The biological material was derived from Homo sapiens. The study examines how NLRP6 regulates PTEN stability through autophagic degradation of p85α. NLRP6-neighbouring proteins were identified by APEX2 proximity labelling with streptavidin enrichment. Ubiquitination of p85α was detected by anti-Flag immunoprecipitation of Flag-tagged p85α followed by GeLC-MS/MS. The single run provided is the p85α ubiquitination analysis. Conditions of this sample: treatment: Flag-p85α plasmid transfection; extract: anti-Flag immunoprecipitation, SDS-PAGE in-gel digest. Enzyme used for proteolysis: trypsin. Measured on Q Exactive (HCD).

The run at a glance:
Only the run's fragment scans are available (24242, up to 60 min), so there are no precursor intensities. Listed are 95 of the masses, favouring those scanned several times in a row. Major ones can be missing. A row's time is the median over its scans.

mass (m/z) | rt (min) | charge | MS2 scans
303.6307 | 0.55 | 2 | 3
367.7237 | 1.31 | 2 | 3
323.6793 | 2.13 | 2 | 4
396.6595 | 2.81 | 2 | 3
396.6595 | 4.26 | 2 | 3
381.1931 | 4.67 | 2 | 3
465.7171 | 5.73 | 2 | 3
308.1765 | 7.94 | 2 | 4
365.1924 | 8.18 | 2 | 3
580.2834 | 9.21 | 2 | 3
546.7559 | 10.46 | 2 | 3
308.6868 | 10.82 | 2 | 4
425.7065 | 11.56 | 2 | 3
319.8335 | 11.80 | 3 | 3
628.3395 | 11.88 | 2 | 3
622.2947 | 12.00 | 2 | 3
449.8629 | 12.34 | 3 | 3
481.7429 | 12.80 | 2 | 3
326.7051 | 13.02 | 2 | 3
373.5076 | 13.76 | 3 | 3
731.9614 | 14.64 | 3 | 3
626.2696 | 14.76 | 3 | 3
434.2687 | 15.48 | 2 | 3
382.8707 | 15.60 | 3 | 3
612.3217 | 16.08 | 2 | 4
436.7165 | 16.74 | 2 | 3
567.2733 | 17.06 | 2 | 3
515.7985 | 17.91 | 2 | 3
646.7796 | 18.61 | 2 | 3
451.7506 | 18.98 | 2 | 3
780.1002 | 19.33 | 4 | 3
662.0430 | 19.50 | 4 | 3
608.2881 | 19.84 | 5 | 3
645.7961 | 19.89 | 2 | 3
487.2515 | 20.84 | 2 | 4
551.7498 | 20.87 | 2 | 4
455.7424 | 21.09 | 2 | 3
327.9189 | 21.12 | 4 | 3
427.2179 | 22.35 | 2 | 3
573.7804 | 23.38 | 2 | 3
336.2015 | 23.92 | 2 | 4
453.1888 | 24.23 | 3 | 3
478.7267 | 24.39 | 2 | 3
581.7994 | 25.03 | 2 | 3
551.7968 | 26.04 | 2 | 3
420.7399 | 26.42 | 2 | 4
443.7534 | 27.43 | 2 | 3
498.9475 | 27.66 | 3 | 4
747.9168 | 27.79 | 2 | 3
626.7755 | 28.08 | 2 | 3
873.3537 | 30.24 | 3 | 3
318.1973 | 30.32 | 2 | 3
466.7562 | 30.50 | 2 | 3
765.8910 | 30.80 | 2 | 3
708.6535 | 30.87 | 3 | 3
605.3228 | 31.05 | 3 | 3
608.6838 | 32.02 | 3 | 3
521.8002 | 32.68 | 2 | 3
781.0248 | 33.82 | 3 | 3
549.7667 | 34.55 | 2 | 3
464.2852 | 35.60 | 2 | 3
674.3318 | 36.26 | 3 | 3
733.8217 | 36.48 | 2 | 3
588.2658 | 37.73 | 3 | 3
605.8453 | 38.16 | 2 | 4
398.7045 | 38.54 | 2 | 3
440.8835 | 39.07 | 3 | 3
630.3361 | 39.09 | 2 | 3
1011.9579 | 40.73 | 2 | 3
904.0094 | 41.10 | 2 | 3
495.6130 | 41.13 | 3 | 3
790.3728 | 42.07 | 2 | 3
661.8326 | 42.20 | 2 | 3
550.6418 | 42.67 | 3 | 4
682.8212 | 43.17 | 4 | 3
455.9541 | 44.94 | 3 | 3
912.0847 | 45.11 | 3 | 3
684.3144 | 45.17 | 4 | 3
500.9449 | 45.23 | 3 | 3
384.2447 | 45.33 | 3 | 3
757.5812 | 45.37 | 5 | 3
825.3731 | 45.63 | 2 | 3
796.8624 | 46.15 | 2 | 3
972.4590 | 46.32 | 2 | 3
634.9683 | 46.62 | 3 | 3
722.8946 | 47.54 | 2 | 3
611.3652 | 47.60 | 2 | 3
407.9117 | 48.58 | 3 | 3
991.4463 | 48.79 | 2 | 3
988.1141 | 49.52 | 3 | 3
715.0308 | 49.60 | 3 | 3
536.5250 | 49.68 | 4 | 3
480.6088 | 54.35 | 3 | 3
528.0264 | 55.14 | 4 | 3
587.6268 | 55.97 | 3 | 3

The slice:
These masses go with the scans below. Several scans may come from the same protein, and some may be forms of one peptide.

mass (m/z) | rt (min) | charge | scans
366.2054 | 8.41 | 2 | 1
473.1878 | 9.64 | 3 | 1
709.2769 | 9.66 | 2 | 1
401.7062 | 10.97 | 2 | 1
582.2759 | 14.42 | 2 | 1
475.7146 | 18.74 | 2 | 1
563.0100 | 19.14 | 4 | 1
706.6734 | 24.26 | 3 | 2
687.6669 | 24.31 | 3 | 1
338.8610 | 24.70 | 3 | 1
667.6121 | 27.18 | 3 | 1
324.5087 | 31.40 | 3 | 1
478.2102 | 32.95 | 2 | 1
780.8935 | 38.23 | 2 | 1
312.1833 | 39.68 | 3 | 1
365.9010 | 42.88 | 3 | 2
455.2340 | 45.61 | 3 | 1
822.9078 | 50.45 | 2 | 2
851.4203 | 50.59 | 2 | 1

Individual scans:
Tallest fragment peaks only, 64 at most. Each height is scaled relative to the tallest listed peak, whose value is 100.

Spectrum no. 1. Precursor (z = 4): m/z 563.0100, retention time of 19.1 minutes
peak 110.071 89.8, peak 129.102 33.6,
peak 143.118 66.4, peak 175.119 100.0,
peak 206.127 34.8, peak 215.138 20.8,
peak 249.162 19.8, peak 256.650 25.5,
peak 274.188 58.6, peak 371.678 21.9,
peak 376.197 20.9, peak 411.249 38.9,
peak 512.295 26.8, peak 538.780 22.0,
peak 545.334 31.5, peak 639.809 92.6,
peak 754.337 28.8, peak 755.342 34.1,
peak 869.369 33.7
Sequences that fit:
  VPRPPEREDSDNDDDTHVR - 90%
Protein: Insulin receptor substrate 4 (IRS4, O14654)
Fragment ions: 110.071 (imm. H); 175.119 (y1); 206.127 (y3^2+); 256.650 (y4^2+); 274.188 (y2); 371.678 (y6^2+); 411.249 (y3); 512.295 (y4); 538.780 (b9^2+); 639.809 (b11^2+); 754.337 (b13^2+); 869.369 (b15^2+)

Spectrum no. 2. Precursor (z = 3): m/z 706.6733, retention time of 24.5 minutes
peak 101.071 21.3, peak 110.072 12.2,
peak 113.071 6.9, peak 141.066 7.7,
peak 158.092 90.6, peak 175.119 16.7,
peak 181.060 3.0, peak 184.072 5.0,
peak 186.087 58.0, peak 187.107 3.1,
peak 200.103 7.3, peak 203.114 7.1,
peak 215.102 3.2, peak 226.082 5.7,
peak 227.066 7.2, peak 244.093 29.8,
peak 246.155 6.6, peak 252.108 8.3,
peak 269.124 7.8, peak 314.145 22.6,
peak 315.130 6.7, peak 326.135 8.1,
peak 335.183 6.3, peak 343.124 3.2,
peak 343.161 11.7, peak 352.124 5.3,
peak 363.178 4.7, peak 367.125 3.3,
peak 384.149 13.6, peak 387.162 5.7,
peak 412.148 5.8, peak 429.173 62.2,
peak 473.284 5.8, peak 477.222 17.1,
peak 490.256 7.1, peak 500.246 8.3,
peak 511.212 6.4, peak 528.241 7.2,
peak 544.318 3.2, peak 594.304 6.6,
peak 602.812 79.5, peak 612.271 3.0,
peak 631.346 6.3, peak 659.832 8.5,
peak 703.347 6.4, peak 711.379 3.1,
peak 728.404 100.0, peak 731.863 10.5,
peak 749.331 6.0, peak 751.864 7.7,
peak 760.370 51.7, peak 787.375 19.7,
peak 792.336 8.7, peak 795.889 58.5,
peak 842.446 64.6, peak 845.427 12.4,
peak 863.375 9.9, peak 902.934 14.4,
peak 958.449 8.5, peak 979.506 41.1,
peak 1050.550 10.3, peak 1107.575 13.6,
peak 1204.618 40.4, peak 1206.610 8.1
Sequences that fit:
  (+57.02)-GAQDVAGGSNPGAHNPSANLAR - 70%
  none of these - 30%
Protein: Insulin receptor substrate 4 (IRS4, O14654), if the peptide is right
Fragment ions: 101.071 (imm. Q); 110.072 (imm. H); 158.092 (a2); 175.119 (y1); 186.087 (b2); 187.107 (internal DV-28); 200.103 (internal AQ); 215.102 (internal DV); 244.093 (internal QD); 246.155 (y2); 252.108 (internal HN); 269.124 (internal NPG); 314.145 (b3); 315.130 (internal AQD); 343.161 (internal QDV); 363.178 (internal PGAH); 412.148 (b4-17); 429.173 (b4); 473.284 (y4); 477.222 (internal PGAHN); 490.256 (y9^2+); 500.246 (a5); 511.212 (b5-17); 528.241 (b5); 544.318 (y5); 594.304 (y12-17^2+); 602.812 (y12^2+); 631.346 (y6); 659.832 (y13^2+); 703.347 (y14^2+); 711.379 (y7-17); 728.404 (y7); 731.863 (y15^2+); 751.864 (y16-17^2+); 760.370 (y16^2+); 787.375 (y17-17^2+); 795.889 (y17^2+); 842.446 (y8); 845.427 (y18^2+); 902.934 (y19^2+); 958.449 (y20-17^2+); 979.506 (y9); 1050.550 (y10); 1107.575 (y11); 1204.618 (y12)

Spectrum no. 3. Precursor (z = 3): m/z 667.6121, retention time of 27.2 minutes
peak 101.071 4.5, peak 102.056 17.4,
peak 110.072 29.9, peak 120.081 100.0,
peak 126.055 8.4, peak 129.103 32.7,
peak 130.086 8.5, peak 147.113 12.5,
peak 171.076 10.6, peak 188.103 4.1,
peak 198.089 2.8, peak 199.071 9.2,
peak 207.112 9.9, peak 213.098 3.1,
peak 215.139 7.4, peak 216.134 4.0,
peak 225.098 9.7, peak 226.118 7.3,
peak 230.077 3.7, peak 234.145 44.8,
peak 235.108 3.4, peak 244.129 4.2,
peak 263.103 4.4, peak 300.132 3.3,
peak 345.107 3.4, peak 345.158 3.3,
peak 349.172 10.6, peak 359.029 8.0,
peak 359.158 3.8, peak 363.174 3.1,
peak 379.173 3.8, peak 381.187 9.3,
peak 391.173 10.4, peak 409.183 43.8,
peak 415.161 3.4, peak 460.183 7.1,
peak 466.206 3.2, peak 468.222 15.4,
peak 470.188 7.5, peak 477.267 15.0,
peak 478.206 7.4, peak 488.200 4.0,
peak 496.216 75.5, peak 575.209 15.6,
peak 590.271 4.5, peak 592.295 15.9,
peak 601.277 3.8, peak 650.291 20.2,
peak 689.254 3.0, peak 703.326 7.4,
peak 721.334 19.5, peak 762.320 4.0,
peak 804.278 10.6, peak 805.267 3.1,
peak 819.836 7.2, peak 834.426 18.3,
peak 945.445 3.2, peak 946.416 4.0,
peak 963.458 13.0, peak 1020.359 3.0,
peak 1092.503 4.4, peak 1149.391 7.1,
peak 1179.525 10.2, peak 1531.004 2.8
Sequences that fit:
  QSFDDNDSEELEDKDSK - 99%
Protein: Eukaryotic translation initiation factor 5B (EIF5B, O60841)
Fragment ions: 101.071 (a1); 102.056 (imm. E); 120.081 (imm. F); 129.103 (y1-18); 130.086 (y1-17); 147.113 (y1); 188.103 (a2); 198.089 (b2-18); 199.071 (b2-17); 207.112 (internal SF-28); 216.134 (y2-18); 230.077 (internal DN); 234.145 (y2); 235.108 (internal SF); 244.129 (internal DK); 263.103 (internal FD); 345.107 (internal DDN); 345.158 (b3-18); 349.172 (y3); 359.158 (internal DKD); 460.183 (b4-18); 477.267 (y4); 488.200 (internal EDKD); 575.209 (b5-18); 590.271 (y10^2+); 592.295 (y5); 689.254 (b6-18); 703.326 (y6-18); 721.334 (y6); 762.320 (y13^2+); 804.278 (b7-18); 805.267 (b7-17); 819.836 (y14^2+); 834.426 (y7); 945.445 (y8-18); 963.458 (y8); 1020.359 (b9-18); 1092.503 (y9); 1149.391 (b10-18); 1179.525 (y10)

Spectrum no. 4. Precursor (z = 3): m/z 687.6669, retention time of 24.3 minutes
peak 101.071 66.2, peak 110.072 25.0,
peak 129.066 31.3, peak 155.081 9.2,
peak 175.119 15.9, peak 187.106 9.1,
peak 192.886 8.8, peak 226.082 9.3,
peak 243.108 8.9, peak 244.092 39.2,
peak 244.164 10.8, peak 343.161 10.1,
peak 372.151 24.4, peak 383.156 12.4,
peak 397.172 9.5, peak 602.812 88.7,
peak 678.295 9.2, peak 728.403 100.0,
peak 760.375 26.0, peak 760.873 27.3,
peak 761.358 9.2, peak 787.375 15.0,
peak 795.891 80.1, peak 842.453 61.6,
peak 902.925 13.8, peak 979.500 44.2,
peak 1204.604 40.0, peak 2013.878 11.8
Sequences that fit:
  GAQDVAGGSNPGAHNPSANLAR - 90%
Protein: Insulin receptor substrate 4 (IRS4, O14654)
Fragment ions: 101.071 (a2); 110.072 (imm. H); 129.066 (b2); 155.081 (internal PG); 175.119 (y1); 244.092 (internal QD); 343.161 (internal QDV); 372.151 (b4); 602.812 (y12^2+); 728.403 (y7); 760.375 (y16^2+); 760.873 (y16^2+ M+1); 787.375 (y17-17^2+); 795.891 (y17^2+); 842.453 (y8); 979.500 (y9)

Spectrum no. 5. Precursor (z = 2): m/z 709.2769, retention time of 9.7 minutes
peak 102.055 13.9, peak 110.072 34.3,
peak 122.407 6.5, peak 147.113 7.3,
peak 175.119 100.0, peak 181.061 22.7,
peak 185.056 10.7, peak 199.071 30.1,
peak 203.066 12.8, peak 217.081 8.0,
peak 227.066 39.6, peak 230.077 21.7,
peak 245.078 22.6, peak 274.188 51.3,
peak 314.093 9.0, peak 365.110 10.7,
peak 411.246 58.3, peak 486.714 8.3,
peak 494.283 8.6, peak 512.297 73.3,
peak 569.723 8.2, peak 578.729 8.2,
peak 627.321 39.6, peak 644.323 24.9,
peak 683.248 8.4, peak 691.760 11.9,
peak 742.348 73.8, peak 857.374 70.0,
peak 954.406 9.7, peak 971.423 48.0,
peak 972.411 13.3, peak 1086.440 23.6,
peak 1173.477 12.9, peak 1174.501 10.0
Relative to scan 1, the neutral mass is about 831.47 Da lighter. The peaks in common include that scan's y1, y2, y3 and y4.
Sequences that fit:
  EDSDNDDDTHVR - 99%
Protein: Insulin receptor substrate 4 (IRS4, O14654)
Fragment ions: 102.055 (a1); 110.072 (imm. H); 175.119 (y1); 185.056 (internal DS-18); 203.066 (internal DS); 217.081 (a2); 227.066 (b2-18); 230.077 (internal DN); 245.078 (b2); 274.188 (y2); 411.246 (y3); 494.283 (y4-18); 512.297 (y4); 578.729 (y10-17^2+); 627.321 (y5); 742.348 (y6); 857.374 (y7); 971.423 (y8); 1086.440 (y9); 1173.477 (y10)

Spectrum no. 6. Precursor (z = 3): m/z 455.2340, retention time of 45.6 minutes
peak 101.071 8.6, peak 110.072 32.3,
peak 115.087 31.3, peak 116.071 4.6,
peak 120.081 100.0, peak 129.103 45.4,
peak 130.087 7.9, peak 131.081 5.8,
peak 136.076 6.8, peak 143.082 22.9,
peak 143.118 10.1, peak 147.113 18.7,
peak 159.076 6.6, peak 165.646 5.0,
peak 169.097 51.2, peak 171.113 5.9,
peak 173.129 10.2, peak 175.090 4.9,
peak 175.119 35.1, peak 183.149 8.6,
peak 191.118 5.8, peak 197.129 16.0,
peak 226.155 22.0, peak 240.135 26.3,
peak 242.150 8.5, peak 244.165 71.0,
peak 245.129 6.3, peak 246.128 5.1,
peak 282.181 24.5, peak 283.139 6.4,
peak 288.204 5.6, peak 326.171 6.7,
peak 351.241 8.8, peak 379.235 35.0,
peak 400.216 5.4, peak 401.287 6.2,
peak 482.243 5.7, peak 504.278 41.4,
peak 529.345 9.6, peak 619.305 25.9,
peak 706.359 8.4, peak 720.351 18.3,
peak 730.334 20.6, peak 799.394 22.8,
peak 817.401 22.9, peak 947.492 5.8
Sequences that fit:
  AAVSAFPTDSLER - 99%
Protein: Insulin receptor substrate 4 (IRS4, O14654)
Fragment ions: 115.087 (a2); 120.081 (imm. F); 143.082 (b2); 175.119 (y1); 242.150 (b3); 400.216 (b5); 504.278 (y4); 619.305 (y5); 720.351 (y6); 799.394 (y7-18); 817.401 (y7)

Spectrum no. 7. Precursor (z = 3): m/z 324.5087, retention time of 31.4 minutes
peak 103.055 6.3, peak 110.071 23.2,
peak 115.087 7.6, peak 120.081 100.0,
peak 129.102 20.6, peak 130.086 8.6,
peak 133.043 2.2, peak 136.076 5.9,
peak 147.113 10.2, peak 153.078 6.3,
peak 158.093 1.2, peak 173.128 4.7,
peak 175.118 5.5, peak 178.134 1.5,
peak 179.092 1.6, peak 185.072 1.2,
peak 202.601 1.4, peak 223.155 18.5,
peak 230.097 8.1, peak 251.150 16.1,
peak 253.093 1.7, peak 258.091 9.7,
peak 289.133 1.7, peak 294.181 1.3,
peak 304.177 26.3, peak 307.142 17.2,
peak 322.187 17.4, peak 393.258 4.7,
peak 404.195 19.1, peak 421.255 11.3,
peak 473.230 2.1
Sequences that fit:
  HIAVFPC(+57.02)K - 99%
Protein: Eukaryotic translation initiation factor 5B (EIF5B, O60841)
Fragment ions: 110.071 (imm. H); 120.081 (imm. F); 129.102 (y1-18); 130.086 (y1-17); 133.043 (imm. C(cam)); 147.113 (y1); 202.601 (y3^2+); 223.155 (a2); 230.097 (internal PC(+57.02)-28); 251.150 (b2); 258.091 (internal PC(+57.02)); 289.133 (y2-18); 304.177 (b3-18); 307.142 (y2); 322.187 (b3); 393.258 (a4); 404.195 (y3); 421.255 (b4)

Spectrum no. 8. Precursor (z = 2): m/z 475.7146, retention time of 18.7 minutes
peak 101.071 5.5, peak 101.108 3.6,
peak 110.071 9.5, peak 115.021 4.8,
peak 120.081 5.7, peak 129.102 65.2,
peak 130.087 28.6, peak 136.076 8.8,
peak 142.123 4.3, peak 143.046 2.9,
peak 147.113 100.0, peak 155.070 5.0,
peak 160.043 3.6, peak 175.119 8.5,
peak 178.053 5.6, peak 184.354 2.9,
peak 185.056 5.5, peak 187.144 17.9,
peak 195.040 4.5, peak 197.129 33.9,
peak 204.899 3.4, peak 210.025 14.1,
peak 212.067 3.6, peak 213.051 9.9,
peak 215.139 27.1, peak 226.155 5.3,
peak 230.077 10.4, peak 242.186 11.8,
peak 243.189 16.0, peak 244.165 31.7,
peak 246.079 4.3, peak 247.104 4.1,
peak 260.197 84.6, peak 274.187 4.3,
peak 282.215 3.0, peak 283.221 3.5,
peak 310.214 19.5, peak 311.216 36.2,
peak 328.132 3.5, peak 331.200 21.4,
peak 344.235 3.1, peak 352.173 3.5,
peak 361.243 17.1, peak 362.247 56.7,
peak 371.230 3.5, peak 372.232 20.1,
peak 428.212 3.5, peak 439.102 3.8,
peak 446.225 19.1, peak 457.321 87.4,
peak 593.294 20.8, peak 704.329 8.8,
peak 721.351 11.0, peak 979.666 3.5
Sequences that fit:
  DNQFDSPK - 99%
Protein: Insulin receptor substrate 4 (IRS4, O14654)
Fragment ions: 101.071 (imm. Q); 101.108 (imm. K); 120.081 (imm. F); 129.102 (y1-18); 130.087 (y1-17); 147.113 (y1); 212.067 (b2-18); 213.051 (b2-17); 226.155 (y2-18); 230.077 (b2); 244.165 (y2); 331.200 (y3); 352.173 (y6-18^2+); 428.212 (y4-18); 446.225 (y4); 593.294 (y5); 704.329 (y6-17); 721.351 (y6)

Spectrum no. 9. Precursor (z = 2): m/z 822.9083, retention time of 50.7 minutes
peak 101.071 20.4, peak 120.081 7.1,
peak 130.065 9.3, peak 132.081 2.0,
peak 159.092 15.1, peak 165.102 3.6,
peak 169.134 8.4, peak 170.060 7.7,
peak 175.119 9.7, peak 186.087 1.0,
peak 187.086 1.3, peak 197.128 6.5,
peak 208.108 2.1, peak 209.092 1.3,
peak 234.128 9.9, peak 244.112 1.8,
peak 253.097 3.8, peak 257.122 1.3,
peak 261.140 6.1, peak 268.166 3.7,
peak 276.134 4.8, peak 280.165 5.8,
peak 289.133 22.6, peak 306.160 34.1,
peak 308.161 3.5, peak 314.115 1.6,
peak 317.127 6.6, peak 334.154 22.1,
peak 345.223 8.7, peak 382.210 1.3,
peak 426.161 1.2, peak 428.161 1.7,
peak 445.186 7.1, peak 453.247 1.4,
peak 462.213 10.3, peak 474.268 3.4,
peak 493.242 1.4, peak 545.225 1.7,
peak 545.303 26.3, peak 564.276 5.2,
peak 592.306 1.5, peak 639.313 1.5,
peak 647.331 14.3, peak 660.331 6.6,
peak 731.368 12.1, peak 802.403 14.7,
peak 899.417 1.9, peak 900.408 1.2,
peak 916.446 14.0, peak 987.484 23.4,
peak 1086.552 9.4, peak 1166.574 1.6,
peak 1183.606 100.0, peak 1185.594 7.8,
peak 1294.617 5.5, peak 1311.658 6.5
Sequences that fit:
  WFQPVANAADAEAVR - 99%
Protein: Insulin receptor substrate 4 (IRS4, O14654)
Fragment ions: 101.071 (imm. Q); 120.081 (imm. F); 159.092 (imm. W); 169.134 (internal PV-28); 175.119 (y1); 186.087 (internal AN); 197.128 (internal PV); 257.122 (internal ANA); 268.166 (internal PVA); 276.134 (internal FQ); 306.160 (a2); 334.154 (b2); 345.223 (y3); 382.210 (internal PVAN); 445.186 (b3-17); 453.247 (internal PVANA); 462.213 (b3); 474.268 (y4); 545.303 (y5); 592.306 (y12^2+); 647.331 (y13-18^2+); 660.331 (y6); 731.368 (y7); 802.403 (y8); 899.417 (y9-17); 916.446 (y9); 987.484 (y10); 1086.552 (y11); 1166.574 (y12-17); 1183.606 (y12); 1311.658 (y13)

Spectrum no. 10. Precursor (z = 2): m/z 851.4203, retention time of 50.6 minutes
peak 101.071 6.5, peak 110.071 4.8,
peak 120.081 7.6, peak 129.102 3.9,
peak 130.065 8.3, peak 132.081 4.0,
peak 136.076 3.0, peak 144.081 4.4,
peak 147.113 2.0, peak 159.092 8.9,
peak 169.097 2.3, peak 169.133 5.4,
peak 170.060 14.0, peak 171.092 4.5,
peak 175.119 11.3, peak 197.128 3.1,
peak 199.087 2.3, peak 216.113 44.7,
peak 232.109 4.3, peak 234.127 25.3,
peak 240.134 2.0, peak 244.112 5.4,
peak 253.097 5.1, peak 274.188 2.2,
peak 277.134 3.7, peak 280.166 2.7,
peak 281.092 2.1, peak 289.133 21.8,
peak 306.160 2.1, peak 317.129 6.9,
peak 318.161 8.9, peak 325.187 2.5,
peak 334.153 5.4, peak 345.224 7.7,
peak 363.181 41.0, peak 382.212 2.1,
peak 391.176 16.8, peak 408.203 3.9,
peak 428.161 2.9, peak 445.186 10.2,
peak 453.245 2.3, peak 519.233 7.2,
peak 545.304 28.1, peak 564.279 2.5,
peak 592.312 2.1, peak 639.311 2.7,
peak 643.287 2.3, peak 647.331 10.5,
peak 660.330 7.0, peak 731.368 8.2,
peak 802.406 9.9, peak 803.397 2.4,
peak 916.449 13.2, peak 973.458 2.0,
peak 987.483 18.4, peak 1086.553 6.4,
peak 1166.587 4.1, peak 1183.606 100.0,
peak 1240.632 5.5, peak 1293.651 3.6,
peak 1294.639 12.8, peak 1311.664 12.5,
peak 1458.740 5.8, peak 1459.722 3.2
Compared with scan 9, the neutral mass is about 57.02 Da heavier. Shared peaks include that scan's y7, y8, y9, y10, y11, y12, y12^2+ and y13. Moved by the same mass: scan 9's b2 to 391.176, b3 to 519.233.
Sequences that fit:
  (+57.02)-WFQPVANAADAEAVR - 90%
Protein: Insulin receptor substrate 4 (IRS4, O14654)
Fragment ions: 101.071 (imm. Q); 120.081 (imm. F); 159.092 (imm. W); 169.133 (internal PV-28); 175.119 (y1); 197.128 (internal PV); 216.113 (a1); 274.188 (y2); 325.187 (internal QPV); 345.224 (y3); 363.181 (a2); 391.176 (b2); 453.245 (internal PVANA); 519.233 (b3); 545.304 (y5); 592.312 (y12^2+); 647.331 (y13-18^2+); 660.330 (y6); 731.368 (y7); 802.406 (y8); 916.449 (y9); 987.483 (y10); 1086.553 (y11); 1166.587 (y12-17); 1183.606 (y12); 1293.651 (y13-18); 1294.639 (y13-17); 1311.664 (y13); 1458.740 (y14)

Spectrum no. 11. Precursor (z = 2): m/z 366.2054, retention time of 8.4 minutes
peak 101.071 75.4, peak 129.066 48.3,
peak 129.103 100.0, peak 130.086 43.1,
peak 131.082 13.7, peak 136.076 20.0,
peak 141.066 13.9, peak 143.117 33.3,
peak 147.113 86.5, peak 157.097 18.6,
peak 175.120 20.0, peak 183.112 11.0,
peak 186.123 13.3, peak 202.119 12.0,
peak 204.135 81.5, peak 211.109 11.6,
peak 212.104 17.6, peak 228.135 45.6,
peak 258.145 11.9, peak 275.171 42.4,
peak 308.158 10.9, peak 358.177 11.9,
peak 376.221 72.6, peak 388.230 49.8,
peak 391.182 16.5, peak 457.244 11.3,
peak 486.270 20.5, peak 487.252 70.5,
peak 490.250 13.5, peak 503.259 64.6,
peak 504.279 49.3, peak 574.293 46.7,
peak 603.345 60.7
Sequences that fit:
  GAVQTAGK - 99%
Protein: 28S rRNA (cytosine(4447)-C(5))-methyltransferase (NOP2, P46087)
Fragment ions: 101.071 (a2); 129.066 (b2); 129.103 (y1-18); 130.086 (y1-17); 147.113 (y1); 186.123 (y2-18); 204.135 (y2); 228.135 (b3); 258.145 (y3-17); 275.171 (y3); 376.221 (y4); 457.244 (b5); 486.270 (y5-18); 487.252 (y5-17); 504.279 (y5); 603.345 (y6)

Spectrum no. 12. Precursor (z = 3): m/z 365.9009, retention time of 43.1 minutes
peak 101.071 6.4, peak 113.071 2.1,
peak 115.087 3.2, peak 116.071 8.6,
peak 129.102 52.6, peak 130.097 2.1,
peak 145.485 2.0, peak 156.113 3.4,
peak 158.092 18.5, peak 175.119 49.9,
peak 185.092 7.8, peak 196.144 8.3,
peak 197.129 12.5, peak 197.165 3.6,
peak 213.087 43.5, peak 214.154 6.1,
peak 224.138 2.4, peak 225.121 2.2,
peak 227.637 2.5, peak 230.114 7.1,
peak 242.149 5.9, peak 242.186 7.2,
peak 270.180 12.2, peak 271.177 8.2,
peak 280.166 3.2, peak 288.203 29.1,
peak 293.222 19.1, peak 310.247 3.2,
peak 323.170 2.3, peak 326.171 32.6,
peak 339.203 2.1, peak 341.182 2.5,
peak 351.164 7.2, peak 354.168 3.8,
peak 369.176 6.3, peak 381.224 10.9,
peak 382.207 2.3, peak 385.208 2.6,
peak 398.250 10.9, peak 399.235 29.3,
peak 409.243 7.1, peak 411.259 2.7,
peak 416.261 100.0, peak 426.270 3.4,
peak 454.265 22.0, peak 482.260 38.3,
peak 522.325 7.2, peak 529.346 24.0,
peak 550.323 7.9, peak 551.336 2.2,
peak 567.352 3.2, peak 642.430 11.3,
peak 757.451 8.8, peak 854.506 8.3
Sequences that fit:
  KPEVLLAAVR - 40%
  KPELVLAAVR - 35%
  none of these - 25%
Fragment ions (top candidate): 158.092 (y1-17); 175.119 (y1); 227.637 (b4^2+); 242.149 (internal AAV); 326.171 (internal PEV); 398.250 (y4-18); 399.235 (y4-17); 416.261 (y4); 426.270 (a4); 454.265 (b4); 529.346 (y5); 550.323 (b5-17); 567.352 (b5); 642.430 (y6)

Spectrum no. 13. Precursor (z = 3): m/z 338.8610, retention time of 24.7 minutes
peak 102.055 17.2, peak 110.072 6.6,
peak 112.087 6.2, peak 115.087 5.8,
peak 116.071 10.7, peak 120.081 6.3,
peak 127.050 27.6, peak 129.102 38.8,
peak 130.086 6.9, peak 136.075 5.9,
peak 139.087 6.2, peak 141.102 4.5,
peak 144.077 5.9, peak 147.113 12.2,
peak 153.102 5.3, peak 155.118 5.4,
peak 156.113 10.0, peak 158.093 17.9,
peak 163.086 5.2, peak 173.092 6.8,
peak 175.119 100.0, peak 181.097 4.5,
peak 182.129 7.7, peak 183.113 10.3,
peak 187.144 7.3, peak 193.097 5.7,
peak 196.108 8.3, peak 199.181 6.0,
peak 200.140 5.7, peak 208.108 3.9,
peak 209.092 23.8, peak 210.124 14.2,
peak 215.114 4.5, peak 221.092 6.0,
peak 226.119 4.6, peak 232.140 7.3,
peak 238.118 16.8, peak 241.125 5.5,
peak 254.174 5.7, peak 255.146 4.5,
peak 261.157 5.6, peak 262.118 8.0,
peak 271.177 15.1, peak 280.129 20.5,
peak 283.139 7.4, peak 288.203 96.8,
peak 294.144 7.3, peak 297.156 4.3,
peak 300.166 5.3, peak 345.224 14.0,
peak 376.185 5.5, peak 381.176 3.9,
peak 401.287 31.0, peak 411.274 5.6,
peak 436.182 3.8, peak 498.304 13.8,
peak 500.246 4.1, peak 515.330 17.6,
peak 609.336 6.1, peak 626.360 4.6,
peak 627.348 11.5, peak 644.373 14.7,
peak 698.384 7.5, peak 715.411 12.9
Sequences that fit:
  DVRNEILR - 80%
  EALWGGLLR - 15%
Fragment ions (top candidate): 102.055 (imm. E); 112.087 (imm. R-17); 158.093 (y1-17); 175.119 (y1); 271.177 (y2-17); 288.203 (y2); 401.287 (y3); 626.360 (y5-18); 627.348 (y5-17); 644.373 (y5)

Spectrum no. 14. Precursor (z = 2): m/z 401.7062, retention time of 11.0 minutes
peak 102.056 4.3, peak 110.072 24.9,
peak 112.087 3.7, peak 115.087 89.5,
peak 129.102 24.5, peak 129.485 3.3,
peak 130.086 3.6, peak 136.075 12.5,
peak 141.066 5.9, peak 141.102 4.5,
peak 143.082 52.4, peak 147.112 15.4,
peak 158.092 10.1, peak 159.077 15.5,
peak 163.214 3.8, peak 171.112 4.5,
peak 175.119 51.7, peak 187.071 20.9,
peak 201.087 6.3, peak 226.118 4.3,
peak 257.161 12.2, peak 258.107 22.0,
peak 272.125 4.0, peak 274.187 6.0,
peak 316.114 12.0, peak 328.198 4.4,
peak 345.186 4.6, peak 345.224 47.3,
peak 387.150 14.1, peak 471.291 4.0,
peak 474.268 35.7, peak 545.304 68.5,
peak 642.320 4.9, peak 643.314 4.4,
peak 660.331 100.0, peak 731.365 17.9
Against scan 9, the neutral mass is about 842.40 Da lighter. Recurring here: scan 9's y1, y3, y4, y5, y6 and y7.
Sequences that fit:
  AADAEAVR - 99%
Protein: Insulin receptor substrate 4 (IRS4, O14654)
Fragment ions: 102.056 (imm. E); 112.087 (imm. R-17); 115.087 (a2); 143.082 (b2); 158.092 (y1-17); 159.077 (internal AD-28); 171.112 (internal AV); 175.119 (y1); 187.071 (internal AD); 201.087 (internal AE); 257.161 (y2-17); 258.107 (b3); 272.125 (internal AEA); 274.187 (y2); 316.114 (internal DAE); 328.198 (y3-17); 345.224 (y3); 387.150 (internal ADAE); 474.268 (y4); 545.304 (y5); 642.320 (y6-18); 660.331 (y6); 731.365 (y7)

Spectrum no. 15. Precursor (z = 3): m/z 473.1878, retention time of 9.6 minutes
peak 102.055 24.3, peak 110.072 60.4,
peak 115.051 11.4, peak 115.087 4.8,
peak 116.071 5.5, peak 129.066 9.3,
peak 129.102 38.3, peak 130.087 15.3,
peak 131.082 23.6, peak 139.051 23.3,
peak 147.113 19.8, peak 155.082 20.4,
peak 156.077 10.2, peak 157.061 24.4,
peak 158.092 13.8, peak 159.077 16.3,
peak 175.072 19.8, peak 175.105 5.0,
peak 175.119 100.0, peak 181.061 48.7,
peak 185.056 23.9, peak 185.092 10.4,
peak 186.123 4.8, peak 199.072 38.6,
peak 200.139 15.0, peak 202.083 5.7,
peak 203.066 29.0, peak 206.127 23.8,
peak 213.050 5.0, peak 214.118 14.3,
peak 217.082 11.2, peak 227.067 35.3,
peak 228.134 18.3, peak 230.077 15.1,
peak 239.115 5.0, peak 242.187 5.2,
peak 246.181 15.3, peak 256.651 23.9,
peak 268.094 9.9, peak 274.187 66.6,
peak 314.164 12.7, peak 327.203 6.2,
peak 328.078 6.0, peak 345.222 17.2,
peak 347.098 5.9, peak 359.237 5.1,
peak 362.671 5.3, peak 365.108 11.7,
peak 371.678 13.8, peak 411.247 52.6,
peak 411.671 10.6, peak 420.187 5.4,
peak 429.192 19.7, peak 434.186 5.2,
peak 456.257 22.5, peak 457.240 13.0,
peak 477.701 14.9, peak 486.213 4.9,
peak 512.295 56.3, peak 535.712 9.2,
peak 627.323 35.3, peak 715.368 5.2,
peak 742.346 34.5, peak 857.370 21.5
Same neutral mass as scan 5, in a different charge state and at about the same time. The peaks in common include scan 5's y1, y2, y3, y4, y5, y6 and y7.
Sequences that fit:
  EDSDNDDDTHVR - 99%
Protein: Insulin receptor substrate 4 (IRS4, O14654)
Fragment ions: 102.055 (a1); 110.072 (imm. H); 158.092 (y1-17); 175.072 (internal DS-28); 175.119 (y1); 185.056 (internal DS-18); 202.083 (internal DN-28); 203.066 (internal DS); 206.127 (y3^2+); 217.082 (a2); 227.067 (b2-18); 230.077 (internal DN); 239.115 (internal TH); 256.651 (y4^2+); 274.187 (y2); 314.164 (y5^2+); 362.671 (y6-18^2+); 371.678 (y6^2+); 411.247 (y3); 420.187 (y7-18^2+); 429.192 (y7^2+); 477.701 (y8-17^2+); 486.213 (y8^2+); 512.295 (y4); 627.323 (y5); 742.346 (y6); 857.370 (y7)

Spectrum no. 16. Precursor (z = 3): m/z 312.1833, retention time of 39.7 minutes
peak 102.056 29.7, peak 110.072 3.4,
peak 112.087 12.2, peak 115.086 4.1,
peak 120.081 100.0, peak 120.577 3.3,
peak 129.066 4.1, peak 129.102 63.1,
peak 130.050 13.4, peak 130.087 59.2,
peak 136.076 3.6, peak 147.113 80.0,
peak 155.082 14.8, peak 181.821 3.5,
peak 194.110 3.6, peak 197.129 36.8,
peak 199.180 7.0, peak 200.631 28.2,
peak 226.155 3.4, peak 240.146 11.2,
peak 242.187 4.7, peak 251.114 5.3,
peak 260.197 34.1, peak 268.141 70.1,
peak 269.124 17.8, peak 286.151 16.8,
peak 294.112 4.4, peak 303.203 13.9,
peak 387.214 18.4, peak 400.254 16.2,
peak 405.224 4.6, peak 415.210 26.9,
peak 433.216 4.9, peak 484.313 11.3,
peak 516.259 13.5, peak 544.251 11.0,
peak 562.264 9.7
Sequences that fit:
  ERFELLK - 90%
Protein: RNA-binding protein 28 (RBM28, Q9NW13)
Fragment ions: 102.056 (a1); 112.087 (imm. R-17); 120.081 (imm. F); 129.102 (y1-18); 130.087 (y1-17); 147.113 (y1); 242.187 (y2-18); 260.197 (y2); 268.141 (b2-18); 269.124 (b2-17); 286.151 (b2); 405.224 (a3); 415.210 (b3-18); 433.216 (b3); 484.313 (y4-18); 544.251 (b4-18); 562.264 (b4)

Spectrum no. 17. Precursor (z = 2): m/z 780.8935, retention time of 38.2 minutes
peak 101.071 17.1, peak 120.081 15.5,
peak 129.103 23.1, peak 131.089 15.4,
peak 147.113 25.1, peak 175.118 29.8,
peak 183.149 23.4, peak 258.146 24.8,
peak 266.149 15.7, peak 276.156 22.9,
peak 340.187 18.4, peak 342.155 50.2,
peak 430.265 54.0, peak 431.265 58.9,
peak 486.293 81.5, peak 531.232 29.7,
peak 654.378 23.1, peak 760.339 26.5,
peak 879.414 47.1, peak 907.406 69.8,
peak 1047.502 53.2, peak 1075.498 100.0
Sequences that fit: unassigned

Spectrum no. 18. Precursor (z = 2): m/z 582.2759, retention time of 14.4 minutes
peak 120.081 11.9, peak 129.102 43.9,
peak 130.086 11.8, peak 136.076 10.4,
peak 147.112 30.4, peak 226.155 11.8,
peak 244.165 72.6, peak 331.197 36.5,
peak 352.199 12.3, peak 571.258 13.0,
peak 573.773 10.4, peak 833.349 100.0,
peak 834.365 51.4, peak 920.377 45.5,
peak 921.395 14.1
Against scan 8, this peptide measures about 213.12 Da heavier. Shared peaks include scan 8's y1, y2 and y3.
Sequences that fit:
  (+57.02)-RDNQFDSPK - 70%
  none of these - 30%
Protein: Insulin receptor substrate 4 (IRS4, O14654), if the peptide is right
Fragment ions: 120.081 (imm. F); 129.102 (y1-18); 130.086 (y1-17); 147.112 (y1); 226.155 (y2-18); 244.165 (y2); 331.197 (y3); 571.258 (b4); 833.349 (b6); 920.377 (b7)

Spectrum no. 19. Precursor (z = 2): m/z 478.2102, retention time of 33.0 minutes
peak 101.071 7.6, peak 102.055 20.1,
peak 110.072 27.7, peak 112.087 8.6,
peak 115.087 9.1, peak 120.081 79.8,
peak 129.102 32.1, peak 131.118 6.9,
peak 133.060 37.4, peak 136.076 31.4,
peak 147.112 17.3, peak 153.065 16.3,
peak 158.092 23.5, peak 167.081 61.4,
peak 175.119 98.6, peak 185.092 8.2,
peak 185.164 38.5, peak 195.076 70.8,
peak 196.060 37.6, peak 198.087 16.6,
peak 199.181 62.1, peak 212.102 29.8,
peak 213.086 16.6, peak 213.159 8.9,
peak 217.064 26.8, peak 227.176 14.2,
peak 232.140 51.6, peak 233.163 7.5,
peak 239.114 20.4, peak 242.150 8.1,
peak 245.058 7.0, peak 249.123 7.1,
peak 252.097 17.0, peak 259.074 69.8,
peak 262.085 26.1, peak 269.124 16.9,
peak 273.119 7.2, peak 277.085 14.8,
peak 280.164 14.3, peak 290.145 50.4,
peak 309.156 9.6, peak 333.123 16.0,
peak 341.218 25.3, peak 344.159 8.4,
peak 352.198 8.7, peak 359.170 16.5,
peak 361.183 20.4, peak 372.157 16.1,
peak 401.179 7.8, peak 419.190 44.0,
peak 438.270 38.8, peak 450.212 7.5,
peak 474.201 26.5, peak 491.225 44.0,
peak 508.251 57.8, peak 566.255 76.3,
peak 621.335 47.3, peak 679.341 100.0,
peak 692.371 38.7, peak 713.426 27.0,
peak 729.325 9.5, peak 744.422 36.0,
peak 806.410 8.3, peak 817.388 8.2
Sequences that fit:
  EM(+15.99)LFEDR - 90%
Protein: Lysine-specific demethylase RSBN1L (RSBN1L, Q6PCB5)
Fragment ions: 102.055 (a1); 112.087 (imm. R-17); 120.081 (imm. F); 158.092 (y1-17); 175.119 (y1); 213.086 (b2-64); 259.074 (b2-18); 273.119 (y2-17); 277.085 (b2); 290.145 (y2); 372.157 (b3-18); 401.179 (y3-18); 419.190 (y3); 566.255 (y4); 679.341 (y5)

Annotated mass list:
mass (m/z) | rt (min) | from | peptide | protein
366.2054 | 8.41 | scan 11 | GAVQTAGK | NOP2
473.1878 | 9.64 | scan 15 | EDSDNDDDTHVR | IRS4
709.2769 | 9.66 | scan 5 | EDSDNDDDTHVR | IRS4
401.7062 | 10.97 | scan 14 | AADAEAVR | IRS4
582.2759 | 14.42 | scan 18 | (+57.02)-RDNQFDSPK (uncertain) | IRS4, if the peptide is right
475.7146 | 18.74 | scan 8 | DNQFDSPK | IRS4
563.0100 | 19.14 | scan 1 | VPRPPEREDSDNDDDTHVR | IRS4
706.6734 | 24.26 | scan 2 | (+57.02)-GAQDVAGGSNPGAHNPSANLAR (uncertain) | IRS4, if the peptide is right
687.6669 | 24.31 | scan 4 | GAQDVAGGSNPGAHNPSANLAR | IRS4
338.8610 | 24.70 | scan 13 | DVRNEILR (uncertain) | -
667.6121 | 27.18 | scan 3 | QSFDDNDSEELEDKDSK | EIF5B
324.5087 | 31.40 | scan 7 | HIAVFPC(+57.02)K | EIF5B
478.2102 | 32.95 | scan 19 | EM(+15.99)LFEDR | RSBN1L
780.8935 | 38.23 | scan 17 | no label | -
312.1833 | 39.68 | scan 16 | ERFELLK | RBM28
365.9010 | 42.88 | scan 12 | KPEVLLAAVR (only a guess) | -
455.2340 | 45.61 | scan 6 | AAVSAFPTDSLER | IRS4
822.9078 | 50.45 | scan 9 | WFQPVANAADAEAVR | IRS4
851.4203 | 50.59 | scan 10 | (+57.02)-WFQPVANAADAEAVR | IRS4

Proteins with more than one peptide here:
- Scans 1, 4, 5, 6, 8, 9, 10, 14 and 15: 7 peptides of Insulin receptor substrate 4 (IRS4, O14654). These scans cover residues 1098-1110, 1162-1198, 1222-1240 and 1247-1254 of its 1257 residues. Scans 2 and 18 may belong here too.
- Scans 3 and 7: 2 peptides of Eukaryotic translation initiation factor 5B (EIF5B, O60841). These scans cover residues 106-122 and 1086-1093 of its 1220 residues.